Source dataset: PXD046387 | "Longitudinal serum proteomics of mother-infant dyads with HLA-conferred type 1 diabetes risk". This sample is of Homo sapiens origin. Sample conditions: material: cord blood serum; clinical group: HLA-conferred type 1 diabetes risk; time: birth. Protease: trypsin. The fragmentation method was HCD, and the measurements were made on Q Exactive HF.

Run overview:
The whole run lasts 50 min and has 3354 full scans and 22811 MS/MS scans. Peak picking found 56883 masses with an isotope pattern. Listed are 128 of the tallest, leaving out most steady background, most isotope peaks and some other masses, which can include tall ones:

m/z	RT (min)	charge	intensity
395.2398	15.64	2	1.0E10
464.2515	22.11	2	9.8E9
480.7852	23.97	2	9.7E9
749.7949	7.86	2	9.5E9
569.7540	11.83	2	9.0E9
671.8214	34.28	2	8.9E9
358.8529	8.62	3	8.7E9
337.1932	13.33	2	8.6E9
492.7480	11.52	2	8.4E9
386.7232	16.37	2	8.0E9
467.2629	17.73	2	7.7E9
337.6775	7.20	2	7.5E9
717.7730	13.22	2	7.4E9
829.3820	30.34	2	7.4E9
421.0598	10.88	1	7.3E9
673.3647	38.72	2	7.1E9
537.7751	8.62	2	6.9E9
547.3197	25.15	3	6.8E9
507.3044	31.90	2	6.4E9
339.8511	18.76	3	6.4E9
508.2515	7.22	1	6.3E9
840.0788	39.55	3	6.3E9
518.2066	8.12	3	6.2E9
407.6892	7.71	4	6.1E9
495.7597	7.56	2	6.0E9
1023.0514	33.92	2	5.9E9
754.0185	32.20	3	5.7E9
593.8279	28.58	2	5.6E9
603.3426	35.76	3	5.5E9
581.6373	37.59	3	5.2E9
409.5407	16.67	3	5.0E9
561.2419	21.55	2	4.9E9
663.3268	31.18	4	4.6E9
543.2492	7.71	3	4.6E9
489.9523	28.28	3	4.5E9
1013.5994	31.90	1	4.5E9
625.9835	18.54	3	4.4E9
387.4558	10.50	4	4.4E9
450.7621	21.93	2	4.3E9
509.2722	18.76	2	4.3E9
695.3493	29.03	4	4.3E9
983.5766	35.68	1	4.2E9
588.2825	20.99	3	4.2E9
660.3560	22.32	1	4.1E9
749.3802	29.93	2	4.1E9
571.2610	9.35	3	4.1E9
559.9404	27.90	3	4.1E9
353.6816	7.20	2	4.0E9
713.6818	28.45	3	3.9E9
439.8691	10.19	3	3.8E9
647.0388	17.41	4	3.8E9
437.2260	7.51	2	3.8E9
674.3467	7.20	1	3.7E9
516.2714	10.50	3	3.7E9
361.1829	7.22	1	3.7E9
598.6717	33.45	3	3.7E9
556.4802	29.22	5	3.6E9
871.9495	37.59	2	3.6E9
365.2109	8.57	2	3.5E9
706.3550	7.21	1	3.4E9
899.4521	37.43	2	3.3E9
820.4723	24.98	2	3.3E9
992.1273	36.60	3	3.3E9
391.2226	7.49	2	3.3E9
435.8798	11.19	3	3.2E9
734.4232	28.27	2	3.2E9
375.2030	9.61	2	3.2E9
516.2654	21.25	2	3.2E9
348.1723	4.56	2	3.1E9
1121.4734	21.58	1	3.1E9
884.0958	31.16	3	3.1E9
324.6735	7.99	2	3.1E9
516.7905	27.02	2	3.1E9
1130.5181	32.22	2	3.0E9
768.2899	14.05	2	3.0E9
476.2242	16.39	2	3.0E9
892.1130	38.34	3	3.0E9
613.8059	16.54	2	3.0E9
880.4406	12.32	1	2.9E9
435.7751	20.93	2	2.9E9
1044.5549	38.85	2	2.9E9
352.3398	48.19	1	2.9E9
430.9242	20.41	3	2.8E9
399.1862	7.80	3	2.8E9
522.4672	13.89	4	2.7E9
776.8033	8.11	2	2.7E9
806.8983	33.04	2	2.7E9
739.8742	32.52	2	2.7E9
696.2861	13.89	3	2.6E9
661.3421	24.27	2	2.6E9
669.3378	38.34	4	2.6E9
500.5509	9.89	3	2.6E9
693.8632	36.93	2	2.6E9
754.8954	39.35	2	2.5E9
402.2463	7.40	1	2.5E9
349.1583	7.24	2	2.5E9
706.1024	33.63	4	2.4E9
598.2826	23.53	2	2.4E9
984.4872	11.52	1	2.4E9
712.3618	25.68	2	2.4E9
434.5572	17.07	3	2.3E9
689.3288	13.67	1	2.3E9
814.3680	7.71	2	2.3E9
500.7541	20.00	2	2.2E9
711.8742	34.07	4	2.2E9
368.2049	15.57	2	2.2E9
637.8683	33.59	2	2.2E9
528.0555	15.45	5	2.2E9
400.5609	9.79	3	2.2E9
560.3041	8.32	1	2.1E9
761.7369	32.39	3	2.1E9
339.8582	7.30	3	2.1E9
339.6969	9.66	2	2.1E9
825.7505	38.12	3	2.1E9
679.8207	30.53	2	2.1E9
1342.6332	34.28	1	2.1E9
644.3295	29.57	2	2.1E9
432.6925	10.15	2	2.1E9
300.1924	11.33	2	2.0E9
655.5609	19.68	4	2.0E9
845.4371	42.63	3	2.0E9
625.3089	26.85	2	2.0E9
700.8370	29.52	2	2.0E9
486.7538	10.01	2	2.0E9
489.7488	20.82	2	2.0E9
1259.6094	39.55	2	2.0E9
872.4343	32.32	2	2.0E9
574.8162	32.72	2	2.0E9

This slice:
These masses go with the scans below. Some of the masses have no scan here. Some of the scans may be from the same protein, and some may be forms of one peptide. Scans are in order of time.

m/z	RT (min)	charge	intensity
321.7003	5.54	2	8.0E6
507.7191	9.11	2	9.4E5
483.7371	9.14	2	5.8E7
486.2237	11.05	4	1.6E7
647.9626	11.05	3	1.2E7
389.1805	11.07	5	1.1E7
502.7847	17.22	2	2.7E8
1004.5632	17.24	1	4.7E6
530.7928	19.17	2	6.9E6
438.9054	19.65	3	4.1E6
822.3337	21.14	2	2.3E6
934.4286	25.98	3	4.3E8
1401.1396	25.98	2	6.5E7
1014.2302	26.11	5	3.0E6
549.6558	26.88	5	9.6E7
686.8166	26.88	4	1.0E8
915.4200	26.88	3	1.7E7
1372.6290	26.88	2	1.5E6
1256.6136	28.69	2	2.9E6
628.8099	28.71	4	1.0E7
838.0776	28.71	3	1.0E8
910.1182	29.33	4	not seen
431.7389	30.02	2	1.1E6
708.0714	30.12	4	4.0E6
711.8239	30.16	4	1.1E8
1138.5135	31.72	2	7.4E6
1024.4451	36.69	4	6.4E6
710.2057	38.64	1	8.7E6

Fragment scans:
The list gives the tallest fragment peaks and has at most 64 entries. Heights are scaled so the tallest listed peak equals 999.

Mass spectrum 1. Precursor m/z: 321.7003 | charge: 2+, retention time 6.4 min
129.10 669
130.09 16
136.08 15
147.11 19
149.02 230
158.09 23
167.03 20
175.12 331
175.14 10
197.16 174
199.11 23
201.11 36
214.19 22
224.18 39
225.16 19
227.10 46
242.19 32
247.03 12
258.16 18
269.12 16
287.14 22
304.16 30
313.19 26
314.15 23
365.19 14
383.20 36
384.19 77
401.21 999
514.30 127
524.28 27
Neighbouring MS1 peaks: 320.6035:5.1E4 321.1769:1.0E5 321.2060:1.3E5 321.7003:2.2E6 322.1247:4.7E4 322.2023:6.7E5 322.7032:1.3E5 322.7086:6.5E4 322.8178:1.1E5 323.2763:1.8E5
Proposed sequence: KPAGAAK
Confidence: long shot, 25%
Next best: another sequence or form, likely, 75%
Source protein: Histone H1.4 (H1-4, P10412) (or a close relative), if the peptide is right
Peaks accounted for: y1-H2O at 129.10, y1-NH3 at 130.09, y1 at 147.11, precursor-NH3^2 at 313.19, y6 at 514.30

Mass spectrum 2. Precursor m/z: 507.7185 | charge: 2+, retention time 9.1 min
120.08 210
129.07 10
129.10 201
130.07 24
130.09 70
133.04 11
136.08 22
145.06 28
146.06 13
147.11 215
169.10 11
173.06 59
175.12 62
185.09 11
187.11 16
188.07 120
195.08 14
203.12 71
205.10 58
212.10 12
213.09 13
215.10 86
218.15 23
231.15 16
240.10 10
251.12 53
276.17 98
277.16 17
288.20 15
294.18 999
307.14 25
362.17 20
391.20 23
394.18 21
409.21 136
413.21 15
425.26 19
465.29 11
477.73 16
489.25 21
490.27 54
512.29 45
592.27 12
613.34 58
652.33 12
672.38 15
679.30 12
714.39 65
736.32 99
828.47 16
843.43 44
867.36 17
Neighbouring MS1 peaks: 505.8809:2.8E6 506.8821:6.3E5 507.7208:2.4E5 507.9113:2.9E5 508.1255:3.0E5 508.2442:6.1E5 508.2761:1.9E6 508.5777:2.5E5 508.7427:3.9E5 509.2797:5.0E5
Proposed sequence: FMGSSSGADR
Confidence: very likely, 90%
Next best: n/a
Source protein: Immunoglobulin lambda variable 4-3 (IGLV4-3, A0A075B6K6)
Peaks accounted for: Imm-F at 120.08, y1 at 175.12, a2 at 251.12, y6 at 592.27, y7 at 679.30, y8 at 736.32, y9 at 867.36

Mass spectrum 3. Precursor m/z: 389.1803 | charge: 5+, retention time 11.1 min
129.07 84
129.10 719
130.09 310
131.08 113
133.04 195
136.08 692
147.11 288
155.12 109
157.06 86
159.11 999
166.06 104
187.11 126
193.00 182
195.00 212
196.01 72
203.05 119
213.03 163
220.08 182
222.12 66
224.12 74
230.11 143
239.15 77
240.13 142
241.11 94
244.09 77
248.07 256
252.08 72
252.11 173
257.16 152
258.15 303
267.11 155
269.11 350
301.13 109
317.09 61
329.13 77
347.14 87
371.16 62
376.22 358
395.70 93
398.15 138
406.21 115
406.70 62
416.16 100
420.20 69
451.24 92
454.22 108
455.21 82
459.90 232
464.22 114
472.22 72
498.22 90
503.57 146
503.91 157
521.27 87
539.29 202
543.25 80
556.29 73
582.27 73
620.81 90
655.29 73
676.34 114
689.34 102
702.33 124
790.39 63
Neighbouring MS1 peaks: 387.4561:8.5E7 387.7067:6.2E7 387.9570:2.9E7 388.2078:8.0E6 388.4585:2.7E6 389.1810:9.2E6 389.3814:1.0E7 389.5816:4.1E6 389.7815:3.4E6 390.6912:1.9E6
Proposed sequence: SC(cam)SVMHEALHNHYTQK
Confidence: near certain, 99%
Next best: n/a
Source protein: Immunoglobulin gamma-1 heavy chain (P0DOX5) (or a close relative)
Peaks accounted for: y1-H2O at 129.10, y1-NH3 at 130.09, Imm-C(cam) at 133.04, Imm-Y at 136.08, y1 at 147.11, a2 at 220.08, b2 at 248.07, y2-H2O at 257.16, y2-NH3 at 258.15, b3-H2O at 317.09, int C(cam)SV-H2O at 329.13, int C(cam)SV at 347.14, y3 at 376.22, y6^2 at 395.70, int MHE at 398.15, b7^2 at 416.16, y7-H2O^2 at 455.21, y11^3 at 459.90, y7^2 at 464.22, y12^3 at 503.57, y12^3 13C at 503.91, y4-H2O at 521.27, y4 at 539.29, y9^2 at 556.29, y10^2 at 620.81, y5 at 676.34, y11^2 at 689.34, y6 at 790.39

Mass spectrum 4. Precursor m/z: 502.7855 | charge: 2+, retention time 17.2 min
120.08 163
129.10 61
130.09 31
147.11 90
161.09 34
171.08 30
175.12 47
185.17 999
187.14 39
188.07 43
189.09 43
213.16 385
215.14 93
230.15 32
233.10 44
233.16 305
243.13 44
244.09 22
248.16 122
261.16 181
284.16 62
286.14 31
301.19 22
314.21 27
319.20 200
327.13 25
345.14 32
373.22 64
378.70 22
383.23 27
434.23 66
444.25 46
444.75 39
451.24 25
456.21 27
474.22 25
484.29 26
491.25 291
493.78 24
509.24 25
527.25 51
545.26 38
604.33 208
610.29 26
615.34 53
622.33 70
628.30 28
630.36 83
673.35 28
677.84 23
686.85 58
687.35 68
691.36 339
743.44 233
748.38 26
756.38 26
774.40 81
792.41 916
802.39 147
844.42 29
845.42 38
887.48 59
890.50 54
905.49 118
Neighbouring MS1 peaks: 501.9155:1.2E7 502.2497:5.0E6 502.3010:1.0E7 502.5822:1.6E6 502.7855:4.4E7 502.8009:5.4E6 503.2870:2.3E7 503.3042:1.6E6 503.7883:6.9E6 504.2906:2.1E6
Proposed sequence: VLTSLGDATK
Confidence: near certain, 99%
Next best: n/a
Source protein: Hemoglobin subunit gamma-1 (HBG1, P69891) (or a close relative)
Peaks accounted for: y1-H2O at 129.10, y1-NH3 at 130.09, y1 at 147.11, int TS-CO at 161.09, int TS-H2O at 171.08, a2 at 185.17, int LT-CO at 187.14, int TS at 189.09, b2 at 213.16, int LT at 215.14, y2-H2O at 230.15, int GDA at 244.09, y2 at 248.16, int LGD at 286.14, y3-H2O at 301.19, b3 at 314.21, y3 at 319.20, int GDAT at 345.14, b4-H2O at 383.23, y4 at 434.23, y5-NH3 at 474.22, y5 at 491.25, precursor-H2O^2 at 493.78, y6 at 604.33, y7-H2O at 673.35, y7 at 691.36, y8-H2O at 774.40, y8 at 792.41, y9-H2O at 887.48, y9 at 905.49

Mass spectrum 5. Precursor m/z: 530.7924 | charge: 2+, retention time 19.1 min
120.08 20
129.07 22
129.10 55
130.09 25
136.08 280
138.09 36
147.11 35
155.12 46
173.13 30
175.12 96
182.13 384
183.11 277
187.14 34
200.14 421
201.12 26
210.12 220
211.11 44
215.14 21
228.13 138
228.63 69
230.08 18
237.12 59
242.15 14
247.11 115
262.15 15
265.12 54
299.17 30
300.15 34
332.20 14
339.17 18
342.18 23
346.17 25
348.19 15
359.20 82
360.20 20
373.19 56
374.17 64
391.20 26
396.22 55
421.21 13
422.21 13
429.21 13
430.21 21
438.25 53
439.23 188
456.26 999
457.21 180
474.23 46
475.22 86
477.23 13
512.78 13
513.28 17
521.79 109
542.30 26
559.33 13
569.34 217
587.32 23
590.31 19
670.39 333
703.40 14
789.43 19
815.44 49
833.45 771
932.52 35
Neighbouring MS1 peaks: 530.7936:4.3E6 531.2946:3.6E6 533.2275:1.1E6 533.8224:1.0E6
Proposed sequence: QVYTLPPSR
Confidence: near certain, 99%
Next best: n/a
Source protein: Immunoglobulin gamma-1 heavy chain (P0DOX5) (or a close relative)
Peaks accounted for: Imm-Y at 136.08, y1 at 175.12, int TL-CO at 187.14, a2 at 200.14, b2-H2O at 210.12, b2-NH3 at 211.11, int TL at 215.14, b2 at 228.13, y4^2 at 228.63, int YT-CO at 237.12, int YT-H2O at 247.11, y2 at 262.15, int YT at 265.12, y3-NH3 at 342.18, y3 at 359.20, b3-H2O at 373.19, b3-NH3 at 374.17, b3 at 391.20, y4-H2O at 438.25, y4-NH3 at 439.23, y4 at 456.26, b4-H2O at 474.23, b4-NH3 at 475.22, precursor-H2O^2 at 521.79, y5 at 569.34, b5-H2O at 587.32, y6 at 670.39, y7-H2O at 815.44, y7 at 833.45, y8 at 932.52

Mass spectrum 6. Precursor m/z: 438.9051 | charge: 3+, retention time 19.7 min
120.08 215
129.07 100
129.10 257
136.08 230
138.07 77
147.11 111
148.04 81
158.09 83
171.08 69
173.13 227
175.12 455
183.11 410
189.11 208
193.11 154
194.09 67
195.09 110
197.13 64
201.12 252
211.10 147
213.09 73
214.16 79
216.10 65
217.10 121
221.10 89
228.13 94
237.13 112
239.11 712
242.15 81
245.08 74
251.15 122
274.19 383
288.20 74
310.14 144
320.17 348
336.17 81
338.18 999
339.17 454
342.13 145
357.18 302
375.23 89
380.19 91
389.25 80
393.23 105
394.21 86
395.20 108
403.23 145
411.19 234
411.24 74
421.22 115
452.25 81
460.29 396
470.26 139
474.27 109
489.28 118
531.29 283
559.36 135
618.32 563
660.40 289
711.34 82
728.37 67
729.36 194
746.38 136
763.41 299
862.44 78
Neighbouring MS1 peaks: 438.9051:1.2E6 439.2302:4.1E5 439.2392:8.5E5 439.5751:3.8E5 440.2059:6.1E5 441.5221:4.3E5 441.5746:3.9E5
Proposed sequence: Q(deam)VQLVQSGAEVR
Confidence: toss-up, 50%
Next best: QVQ(deam)LVQSGAEVR, toss-up, 45%
Source protein: Immunoglobulin epsilon heavy chain (P0DOX4)
Peaks accounted for under the best match: y1-NH3 at 158.09, y1 at 175.12, a2 at 201.12, b2-H2O at 211.10, int SGA at 216.10, y2 at 274.19, b3-H2O at 339.17, b3 at 357.18, y3 at 403.23, b4-H2O at 452.25, b4 at 470.26, y4 at 474.27, y5 at 531.29, y6 at 618.32, y7-H2O at 728.37, y7-NH3 at 729.36, y7 at 746.38

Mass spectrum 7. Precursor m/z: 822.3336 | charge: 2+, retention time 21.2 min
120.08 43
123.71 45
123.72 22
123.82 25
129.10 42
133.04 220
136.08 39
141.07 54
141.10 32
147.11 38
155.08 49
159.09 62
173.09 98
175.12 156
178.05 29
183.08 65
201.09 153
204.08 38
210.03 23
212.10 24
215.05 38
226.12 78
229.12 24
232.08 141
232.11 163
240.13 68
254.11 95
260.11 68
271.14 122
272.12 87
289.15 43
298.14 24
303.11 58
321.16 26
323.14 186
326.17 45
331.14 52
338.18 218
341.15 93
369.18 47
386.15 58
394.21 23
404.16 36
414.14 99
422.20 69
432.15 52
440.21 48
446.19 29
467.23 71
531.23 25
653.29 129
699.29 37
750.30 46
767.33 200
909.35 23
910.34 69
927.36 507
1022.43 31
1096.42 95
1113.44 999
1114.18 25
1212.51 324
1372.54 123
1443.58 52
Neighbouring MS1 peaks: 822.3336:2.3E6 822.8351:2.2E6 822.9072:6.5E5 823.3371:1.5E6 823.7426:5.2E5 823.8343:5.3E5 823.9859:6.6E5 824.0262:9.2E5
Proposed sequence: EAAC(cam)VWC(cam)NGEEYR
Confidence: near certain, 99%
Next best: n/a
Source protein: Hepatocyte growth factor-like protein (MST1, P26927)
Peaks accounted for: Imm-C(cam) at 133.04, Imm-Y at 136.08, Imm-W at 159.09, a2 at 173.09, y1 at 175.12, b2-H2O at 183.08, b2 at 201.09, int AC(cam)-CO at 204.08, int AC(cam) at 232.08, int C(cam)V-CO at 232.11, b3-H2O at 254.11, int C(cam)V at 260.11, b3 at 272.12, int AAC(cam) at 303.11, y2-NH3 at 321.16, int AC(cam)V at 331.14, y2 at 338.18, a4 at 404.16, b4-H2O at 414.14, b4 at 432.15, int C(cam)VW at 446.19, y3 at 467.23, b5 at 531.23, y5 at 653.29, b6-H2O at 699.29, y6-NH3 at 750.30, y6 at 767.33, y7-H2O at 909.35, y7-NH3 at 910.34, y7 at 927.36, y8-NH3 at 1096.42, y8 at 1113.44, y9 at 1212.51, y10 at 1372.54, y11 at 1443.58

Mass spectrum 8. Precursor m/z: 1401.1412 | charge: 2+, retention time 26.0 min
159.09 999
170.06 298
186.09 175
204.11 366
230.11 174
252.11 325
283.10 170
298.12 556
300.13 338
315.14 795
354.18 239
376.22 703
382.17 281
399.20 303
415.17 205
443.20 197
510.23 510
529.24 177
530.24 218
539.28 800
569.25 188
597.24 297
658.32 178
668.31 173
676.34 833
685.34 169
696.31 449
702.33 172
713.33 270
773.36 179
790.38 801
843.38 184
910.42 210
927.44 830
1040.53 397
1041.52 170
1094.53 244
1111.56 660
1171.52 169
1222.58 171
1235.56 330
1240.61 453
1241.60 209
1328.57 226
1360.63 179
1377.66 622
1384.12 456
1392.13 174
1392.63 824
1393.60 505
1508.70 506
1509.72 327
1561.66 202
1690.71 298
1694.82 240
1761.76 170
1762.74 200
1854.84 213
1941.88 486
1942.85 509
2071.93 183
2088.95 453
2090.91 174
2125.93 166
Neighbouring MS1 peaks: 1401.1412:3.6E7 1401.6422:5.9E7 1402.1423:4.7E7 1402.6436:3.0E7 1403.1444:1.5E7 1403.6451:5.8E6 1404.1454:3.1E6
Relative to scan 3, this peptide measures about 859.40 Da heavier. Shared peaks include that scan's y3, y4, y5 and y6.
Proposed sequence: WQQGNVFSC(cam)SVMHEALHNHYTQK
Confidence: near certain, 99%
Next best: n/a
Source protein: Immunoglobulin gamma-1 heavy chain (P0DOX5) (or a close relative)
Peaks accounted for: Imm-W at 159.09, int QG at 186.09, int TQ at 230.11, int HN at 252.11, b2-NH3 at 298.12, int QGN at 300.13, b2 at 315.14, y3 at 376.22, int QGNV at 399.20, int NHY at 415.17, b3 at 443.20, int HYTQ at 530.24, y4 at 539.28, b5-NH3 at 597.24, y5-H2O at 658.32, y5 at 676.34, a6 at 685.34, b6-NH3 at 696.31, b6 at 713.33, y6-NH3 at 773.36, y6 at 790.38, b7-NH3 at 843.38, y7-NH3 at 910.42, y7 at 927.44, y8 at 1040.53, y9-NH3 at 1094.53, y9 at 1111.56, y20-NH3^2 at 1171.52, y10-H2O at 1222.58, y21-NH3^2 at 1235.56, y10 at 1240.61, y11-NH3 at 1360.63, y11 at 1377.66, precursor-H2O^2 at 1392.13, precursor-NH3^2 at 1392.63, y12 at 1508.70, b13 at 1561.66, b14 at 1690.71, y14 at 1694.82, b15 at 1761.76, y15 at 1854.84, y16 at 1941.88, y17-NH3 at 2071.93, y17 at 2088.95, b18 at 2125.93

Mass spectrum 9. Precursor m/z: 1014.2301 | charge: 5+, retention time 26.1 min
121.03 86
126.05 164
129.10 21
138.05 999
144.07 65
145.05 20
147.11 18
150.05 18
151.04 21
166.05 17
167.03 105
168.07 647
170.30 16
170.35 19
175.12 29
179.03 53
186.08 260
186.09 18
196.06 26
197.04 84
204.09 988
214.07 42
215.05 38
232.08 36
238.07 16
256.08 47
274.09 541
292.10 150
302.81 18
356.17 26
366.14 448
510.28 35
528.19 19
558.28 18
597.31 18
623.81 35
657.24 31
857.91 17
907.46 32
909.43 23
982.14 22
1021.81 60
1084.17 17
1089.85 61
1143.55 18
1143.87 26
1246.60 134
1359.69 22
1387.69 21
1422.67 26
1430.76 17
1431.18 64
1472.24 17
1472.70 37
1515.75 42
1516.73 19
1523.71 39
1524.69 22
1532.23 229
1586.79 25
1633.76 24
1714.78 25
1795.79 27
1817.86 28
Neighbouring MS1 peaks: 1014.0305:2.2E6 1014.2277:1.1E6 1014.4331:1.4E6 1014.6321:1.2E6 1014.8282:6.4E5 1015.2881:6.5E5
Proposed sequence: AFHYN(HexNAc4Hex5NeuAc2)VSSHGC(cam)QLLPWTQHSPHTR with an M+2 precursor
Confidence: very likely, 90%
Next best: n/a
Source protein: Hepatocyte growth factor-like protein (MST1, P26927)
Peaks accounted for: HexNAc fragment at 138.05, HexNAc fragment at 144.07, HexNAc-2H2O at 168.07, y1 at 175.12, HexNAc-H2O at 186.08, HexNAc at 204.09, NeuAc-H2O at 274.09, NeuAc at 292.10, b3 at 356.17, HexHexNAc at 366.14, y4 at 510.28, Hex2HexNAc at 528.19, y5 at 597.31, y10^2 at 623.81, HexHexNAcNeuAc at 657.24, y15^2 at 909.43, Y1^3 at 1021.81, y10 at 1246.60, y11 at 1359.69, Y1^2 at 1532.23, Y2^2 at 1633.76, Y3^2 at 1714.78, Y4^2 at 1795.79, y15 at 1817.86

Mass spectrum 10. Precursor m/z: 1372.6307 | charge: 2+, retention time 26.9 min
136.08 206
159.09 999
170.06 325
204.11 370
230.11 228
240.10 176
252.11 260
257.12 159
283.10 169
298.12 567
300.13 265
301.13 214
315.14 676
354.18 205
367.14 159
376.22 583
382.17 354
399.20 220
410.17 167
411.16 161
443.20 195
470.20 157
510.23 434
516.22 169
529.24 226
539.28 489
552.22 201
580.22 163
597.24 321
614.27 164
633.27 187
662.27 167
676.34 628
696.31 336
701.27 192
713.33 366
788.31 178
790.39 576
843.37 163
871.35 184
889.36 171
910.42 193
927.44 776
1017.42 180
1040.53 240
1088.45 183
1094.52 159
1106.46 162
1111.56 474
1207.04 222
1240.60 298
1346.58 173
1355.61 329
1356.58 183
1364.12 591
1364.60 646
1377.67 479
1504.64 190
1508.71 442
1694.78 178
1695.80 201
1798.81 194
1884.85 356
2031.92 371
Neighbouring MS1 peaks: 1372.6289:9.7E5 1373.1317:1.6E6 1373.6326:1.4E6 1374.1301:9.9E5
Compared with scan 8, the neutral mass is about 57.02 Da lighter. Shared peaks include scan 8's y5, y6, y7, y8, y9, y10, y11 and y12. Shifted by that mass: that scan's b13 to 1504.64, y16 to 1884.85, y17 to 2031.92.
Proposed sequence: WQQGNVFSCSVMHEALHNHYTQK
Confidence: near certain, 99%
Next best: n/a
Source protein: Immunoglobulin gamma-1 heavy chain (P0DOX5) (or a close relative)
Peaks accounted for: Imm-Y at 136.08, Imm-W at 159.09, int TQ at 230.11, int HN at 252.11, int QQ at 257.12, b2-NH3 at 298.12, int QGN at 300.13, int HY at 301.13, b2 at 315.14, y3 at 376.22, int QGNV at 399.20, b3 at 443.20, int NHYT at 516.22, y4 at 539.28, b5-NH3 at 597.24, b5 at 614.27, y5 at 676.34, b6-NH3 at 696.31, b6 at 713.33, y6 at 790.39, b7-NH3 at 843.37, y7-NH3 at 910.42, y7 at 927.44, y8 at 1040.53, y9 at 1111.56, y21-NH3^2 at 1207.04, y10 at 1240.60, precursor-NH3^2 at 1364.12, y11 at 1377.67, b13 at 1504.64, y12 at 1508.71, y16 at 1884.85, y17 at 2031.92

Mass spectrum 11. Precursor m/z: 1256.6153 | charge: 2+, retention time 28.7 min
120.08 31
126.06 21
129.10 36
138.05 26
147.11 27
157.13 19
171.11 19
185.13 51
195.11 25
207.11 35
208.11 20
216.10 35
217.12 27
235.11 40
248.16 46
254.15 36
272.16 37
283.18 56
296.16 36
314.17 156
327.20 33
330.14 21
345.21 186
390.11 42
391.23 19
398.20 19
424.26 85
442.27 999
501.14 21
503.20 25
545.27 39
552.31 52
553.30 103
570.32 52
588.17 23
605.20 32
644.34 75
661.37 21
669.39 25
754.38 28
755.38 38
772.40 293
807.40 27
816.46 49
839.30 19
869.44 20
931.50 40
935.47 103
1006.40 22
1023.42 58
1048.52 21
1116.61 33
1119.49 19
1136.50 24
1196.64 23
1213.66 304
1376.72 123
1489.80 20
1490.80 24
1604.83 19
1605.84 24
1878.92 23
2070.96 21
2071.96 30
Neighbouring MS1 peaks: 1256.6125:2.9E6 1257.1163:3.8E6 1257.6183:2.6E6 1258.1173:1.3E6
Proposed sequence: IASFSQNC(cam)DIYPGKDFVQPPTK
Confidence: near certain, 99%
Next best: n/a
Source protein: Kininogen-1 (KNG1, P01042)
Peaks accounted for: Imm-F at 120.08, y1-H2O at 129.10, y1 at 147.11, a2 at 157.13, b2 at 185.13, int PP at 195.11, int SF-CO at 207.11, int SQ at 216.10, int SF at 235.11, y2 at 248.16, b3-H2O at 254.15, b3 at 272.16, int PGK at 283.18, int PPT at 296.16, y3-H2O at 327.20, int SQN at 330.14, y3 at 345.21, int NC(cam)D at 390.11, int PGKD at 398.20, y4-H2O at 424.26, y4 at 442.27, int PGKDF at 545.27, y5-H2O at 552.31, y5-NH3 at 553.30, y5 at 570.32, int PGKDFV at 644.34, y6 at 669.39, y7 at 816.46, b9-NH3 at 1006.40, b9 at 1023.42, y10 at 1116.61, b10 at 1136.50, y11-NH3 at 1196.64, y11 at 1213.66, y12 at 1376.72, y13 at 1489.80, y13 13C at 1490.80, y14 at 1604.83, y14 13C at 1605.84, b18 at 2070.96, b18 13C at 2071.96

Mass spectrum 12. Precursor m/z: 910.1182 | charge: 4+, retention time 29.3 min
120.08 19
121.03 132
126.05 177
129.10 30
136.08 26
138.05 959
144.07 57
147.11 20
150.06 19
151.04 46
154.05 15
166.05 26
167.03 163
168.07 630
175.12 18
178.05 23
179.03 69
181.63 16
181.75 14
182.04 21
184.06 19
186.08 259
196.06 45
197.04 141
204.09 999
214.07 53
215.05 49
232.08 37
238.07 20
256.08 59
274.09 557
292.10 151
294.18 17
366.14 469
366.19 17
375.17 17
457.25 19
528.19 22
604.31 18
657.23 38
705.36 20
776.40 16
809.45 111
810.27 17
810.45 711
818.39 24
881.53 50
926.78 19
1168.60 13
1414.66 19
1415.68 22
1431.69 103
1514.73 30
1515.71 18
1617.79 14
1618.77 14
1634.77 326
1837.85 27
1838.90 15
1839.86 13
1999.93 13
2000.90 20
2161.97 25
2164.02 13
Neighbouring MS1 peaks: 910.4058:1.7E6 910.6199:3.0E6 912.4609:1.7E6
Proposed sequence: LNAENN(HexNAc4Hex5NeuAc2)ATFYFK with an M+1 precursor
Confidence: very likely, 90%
Next best: n/a
Source protein: Kininogen-1 (KNG1, P01042)
Peaks accounted for: Imm-F at 120.08, y1-H2O at 129.10, Imm-Y at 136.08, HexNAc fragment at 138.05, HexNAc fragment at 144.07, y1 at 147.11, HexNAc-2H2O at 168.07, HexNAc-H2O at 186.08, HexNAc at 204.09, NeuAc-H2O at 274.09, NeuAc at 292.10, y2 at 294.18, HexHexNAc at 366.14, y3 at 457.25, Hex2HexNAc at 528.19, y4 at 604.31, HexHexNAcNeuAc at 657.23, y5 at 705.36, y6 at 776.40, Y0 at 1431.69, Y1 at 1634.77, Y2 at 1837.85, Y4 at 2161.97

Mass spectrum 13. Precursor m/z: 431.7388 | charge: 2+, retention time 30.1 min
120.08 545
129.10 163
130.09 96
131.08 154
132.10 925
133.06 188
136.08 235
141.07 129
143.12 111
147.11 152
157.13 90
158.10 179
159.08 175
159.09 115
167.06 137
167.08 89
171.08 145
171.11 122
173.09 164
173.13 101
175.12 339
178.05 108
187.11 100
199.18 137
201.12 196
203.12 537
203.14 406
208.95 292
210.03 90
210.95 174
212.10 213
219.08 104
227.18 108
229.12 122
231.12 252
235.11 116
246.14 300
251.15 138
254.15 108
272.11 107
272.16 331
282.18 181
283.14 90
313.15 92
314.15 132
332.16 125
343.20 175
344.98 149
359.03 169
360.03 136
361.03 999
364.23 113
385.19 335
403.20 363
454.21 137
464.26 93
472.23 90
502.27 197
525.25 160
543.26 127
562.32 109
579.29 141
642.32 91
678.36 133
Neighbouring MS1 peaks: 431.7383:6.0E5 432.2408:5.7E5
Proposed sequence: MVTAVASAL
Confidence: near certain, 99%
Next best: n/a
Source protein: Hemoglobin subunit gamma-1 (HBG1, P69891) (or a close relative)
Peaks accounted for: y1 at 132.10, a2 at 203.12, y2 at 203.14, b2 at 231.12, y3-H2O at 272.16, b3-H2O at 314.15, b3 at 332.16, y4-H2O at 343.20, b4-H2O at 385.19, b4 at 403.20, b5 at 502.27, b7-H2O at 642.32

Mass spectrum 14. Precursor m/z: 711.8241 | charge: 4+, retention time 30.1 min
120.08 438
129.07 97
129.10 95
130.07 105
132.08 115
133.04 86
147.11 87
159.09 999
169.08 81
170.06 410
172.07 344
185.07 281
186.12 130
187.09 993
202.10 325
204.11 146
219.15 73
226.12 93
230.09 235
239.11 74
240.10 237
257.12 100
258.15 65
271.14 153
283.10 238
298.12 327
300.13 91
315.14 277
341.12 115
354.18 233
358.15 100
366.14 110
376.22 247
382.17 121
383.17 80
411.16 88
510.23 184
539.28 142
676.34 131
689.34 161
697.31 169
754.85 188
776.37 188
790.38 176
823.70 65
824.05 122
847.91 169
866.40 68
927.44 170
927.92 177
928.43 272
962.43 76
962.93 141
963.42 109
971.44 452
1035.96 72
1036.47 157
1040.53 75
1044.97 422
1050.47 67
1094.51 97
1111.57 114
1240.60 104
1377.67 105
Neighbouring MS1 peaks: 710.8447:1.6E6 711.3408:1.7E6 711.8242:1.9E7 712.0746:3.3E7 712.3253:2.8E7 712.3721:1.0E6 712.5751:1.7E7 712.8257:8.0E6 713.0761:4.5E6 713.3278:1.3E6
Proposed sequence: unidentified

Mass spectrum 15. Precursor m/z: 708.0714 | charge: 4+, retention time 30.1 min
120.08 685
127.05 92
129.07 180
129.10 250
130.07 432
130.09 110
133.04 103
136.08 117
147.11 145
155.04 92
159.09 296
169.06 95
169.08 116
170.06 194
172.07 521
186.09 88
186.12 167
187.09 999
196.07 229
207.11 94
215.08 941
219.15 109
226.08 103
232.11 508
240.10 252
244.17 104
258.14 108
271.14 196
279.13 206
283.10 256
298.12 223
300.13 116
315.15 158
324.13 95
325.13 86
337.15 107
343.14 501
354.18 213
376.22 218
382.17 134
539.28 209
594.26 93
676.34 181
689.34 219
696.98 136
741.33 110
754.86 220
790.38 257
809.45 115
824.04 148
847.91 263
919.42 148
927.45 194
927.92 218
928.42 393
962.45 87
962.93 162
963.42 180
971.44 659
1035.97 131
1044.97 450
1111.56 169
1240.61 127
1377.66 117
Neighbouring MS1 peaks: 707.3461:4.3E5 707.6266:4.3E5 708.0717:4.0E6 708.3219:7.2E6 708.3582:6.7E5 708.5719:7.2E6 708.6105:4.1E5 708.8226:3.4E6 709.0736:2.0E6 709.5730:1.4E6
Proposed sequence: no confident match

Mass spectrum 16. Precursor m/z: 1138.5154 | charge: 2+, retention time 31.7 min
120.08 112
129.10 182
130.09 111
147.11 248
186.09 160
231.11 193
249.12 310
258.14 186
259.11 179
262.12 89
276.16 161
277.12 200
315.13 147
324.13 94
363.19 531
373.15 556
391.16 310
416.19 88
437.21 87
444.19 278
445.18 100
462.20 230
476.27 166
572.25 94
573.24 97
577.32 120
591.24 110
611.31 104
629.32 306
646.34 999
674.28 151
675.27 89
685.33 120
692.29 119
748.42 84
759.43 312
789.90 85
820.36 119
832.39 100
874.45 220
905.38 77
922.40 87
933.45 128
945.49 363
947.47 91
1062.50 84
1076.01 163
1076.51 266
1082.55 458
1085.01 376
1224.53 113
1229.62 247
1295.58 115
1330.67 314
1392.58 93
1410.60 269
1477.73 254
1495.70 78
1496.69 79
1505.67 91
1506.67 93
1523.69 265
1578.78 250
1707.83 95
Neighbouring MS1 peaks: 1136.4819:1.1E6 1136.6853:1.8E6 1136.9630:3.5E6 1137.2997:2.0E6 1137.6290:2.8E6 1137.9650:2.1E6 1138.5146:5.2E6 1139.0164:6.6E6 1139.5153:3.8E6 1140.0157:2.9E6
Proposed sequence: unknown

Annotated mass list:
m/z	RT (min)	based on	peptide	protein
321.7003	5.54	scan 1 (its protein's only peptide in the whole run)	KPAGAAK (only a guess)	H1-4 (or a close relative), if the peptide is right (rests on one peptide)
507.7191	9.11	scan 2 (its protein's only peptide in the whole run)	FMGSSSGADR	IGLV4-3 (rests on one peptide)
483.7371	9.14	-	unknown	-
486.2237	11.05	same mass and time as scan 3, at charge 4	SC(cam)SVMHEALHNHYTQK	Immunoglobulin gamma-1 heavy chain (P0DOX5) (or a close relative)
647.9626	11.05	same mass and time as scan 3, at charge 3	SC(cam)SVMHEALHNHYTQK	Immunoglobulin gamma-1 heavy chain (P0DOX5) (or a close relative)
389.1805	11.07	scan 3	SC(cam)SVMHEALHNHYTQK	Immunoglobulin gamma-1 heavy chain (P0DOX5) (or a close relative)
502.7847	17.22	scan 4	VLTSLGDATK	HBG1 (or a close relative)
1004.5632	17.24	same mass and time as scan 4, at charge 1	VLTSLGDATK	HBG1 (or a close relative)
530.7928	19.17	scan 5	QVYTLPPSR	Immunoglobulin gamma-1 heavy chain (P0DOX5) (or a close relative)
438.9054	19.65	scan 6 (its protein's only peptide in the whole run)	Q(deam)VQLVQSGAEVR (site uncertain)	Immunoglobulin epsilon heavy chain (P0DOX4) (rests on one peptide)
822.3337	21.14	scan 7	EAAC(cam)VWC(cam)NGEEYR	MST1
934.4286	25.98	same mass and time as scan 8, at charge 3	WQQGNVFSC(cam)SVMHEALHNHYTQK	Immunoglobulin gamma-1 heavy chain (P0DOX5) (or a close relative)
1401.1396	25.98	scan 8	WQQGNVFSC(cam)SVMHEALHNHYTQK	Immunoglobulin gamma-1 heavy chain (P0DOX5) (or a close relative)
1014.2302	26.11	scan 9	AFHYN(HexNAc4Hex5NeuAc2)VSSHGC(cam)QLLPWTQHSPHTR with an M+2 precursor	MST1
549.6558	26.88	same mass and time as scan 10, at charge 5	WQQGNVFSCSVMHEALHNHYTQK	Immunoglobulin gamma-1 heavy chain (P0DOX5) (or a close relative)
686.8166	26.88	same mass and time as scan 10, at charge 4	WQQGNVFSCSVMHEALHNHYTQK	Immunoglobulin gamma-1 heavy chain (P0DOX5) (or a close relative)
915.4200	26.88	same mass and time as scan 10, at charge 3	WQQGNVFSCSVMHEALHNHYTQK	Immunoglobulin gamma-1 heavy chain (P0DOX5) (or a close relative)
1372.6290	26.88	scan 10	WQQGNVFSCSVMHEALHNHYTQK	Immunoglobulin gamma-1 heavy chain (P0DOX5) (or a close relative)
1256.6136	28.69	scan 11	IASFSQNC(cam)DIYPGKDFVQPPTK	KNG1
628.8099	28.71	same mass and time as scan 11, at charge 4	IASFSQNC(cam)DIYPGKDFVQPPTK	KNG1
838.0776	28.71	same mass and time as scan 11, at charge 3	IASFSQNC(cam)DIYPGKDFVQPPTK	KNG1
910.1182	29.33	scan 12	LNAENN(HexNAc4Hex5NeuAc2)ATFYFK with an M+1 precursor	KNG1
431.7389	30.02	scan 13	MVTAVASAL	HBG1 (or a close relative)
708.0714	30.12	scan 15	unknown	-
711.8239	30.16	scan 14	unknown	-
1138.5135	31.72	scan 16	unknown	-
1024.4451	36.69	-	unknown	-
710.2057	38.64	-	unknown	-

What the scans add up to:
- Scans 3, 5, 8 and 10: 3 peptides of Immunoglobulin gamma-1 heavy chain (P0DOX5). These scans cover residues 349-357 and 419-441 of its 449 residues. Each could also come from a close relative.
- Scans 4 and 13: 2 peptides of Hemoglobin subunit gamma-1 (HBG1, P69891). These scans cover residues 68-77 and 134-142 of its 147 residues.
- Scans 7 and 9: 2 peptides of Hepatocyte growth factor-like protein (MST1, P26927). These scans cover residues 68-91 and 188-200 of its 711 residues.
- Scans 11 and 12: 2 peptides of Kininogen-1 (KNG1, P01042). These scans cover residues 241-262 and 289-300 of its 644 residues.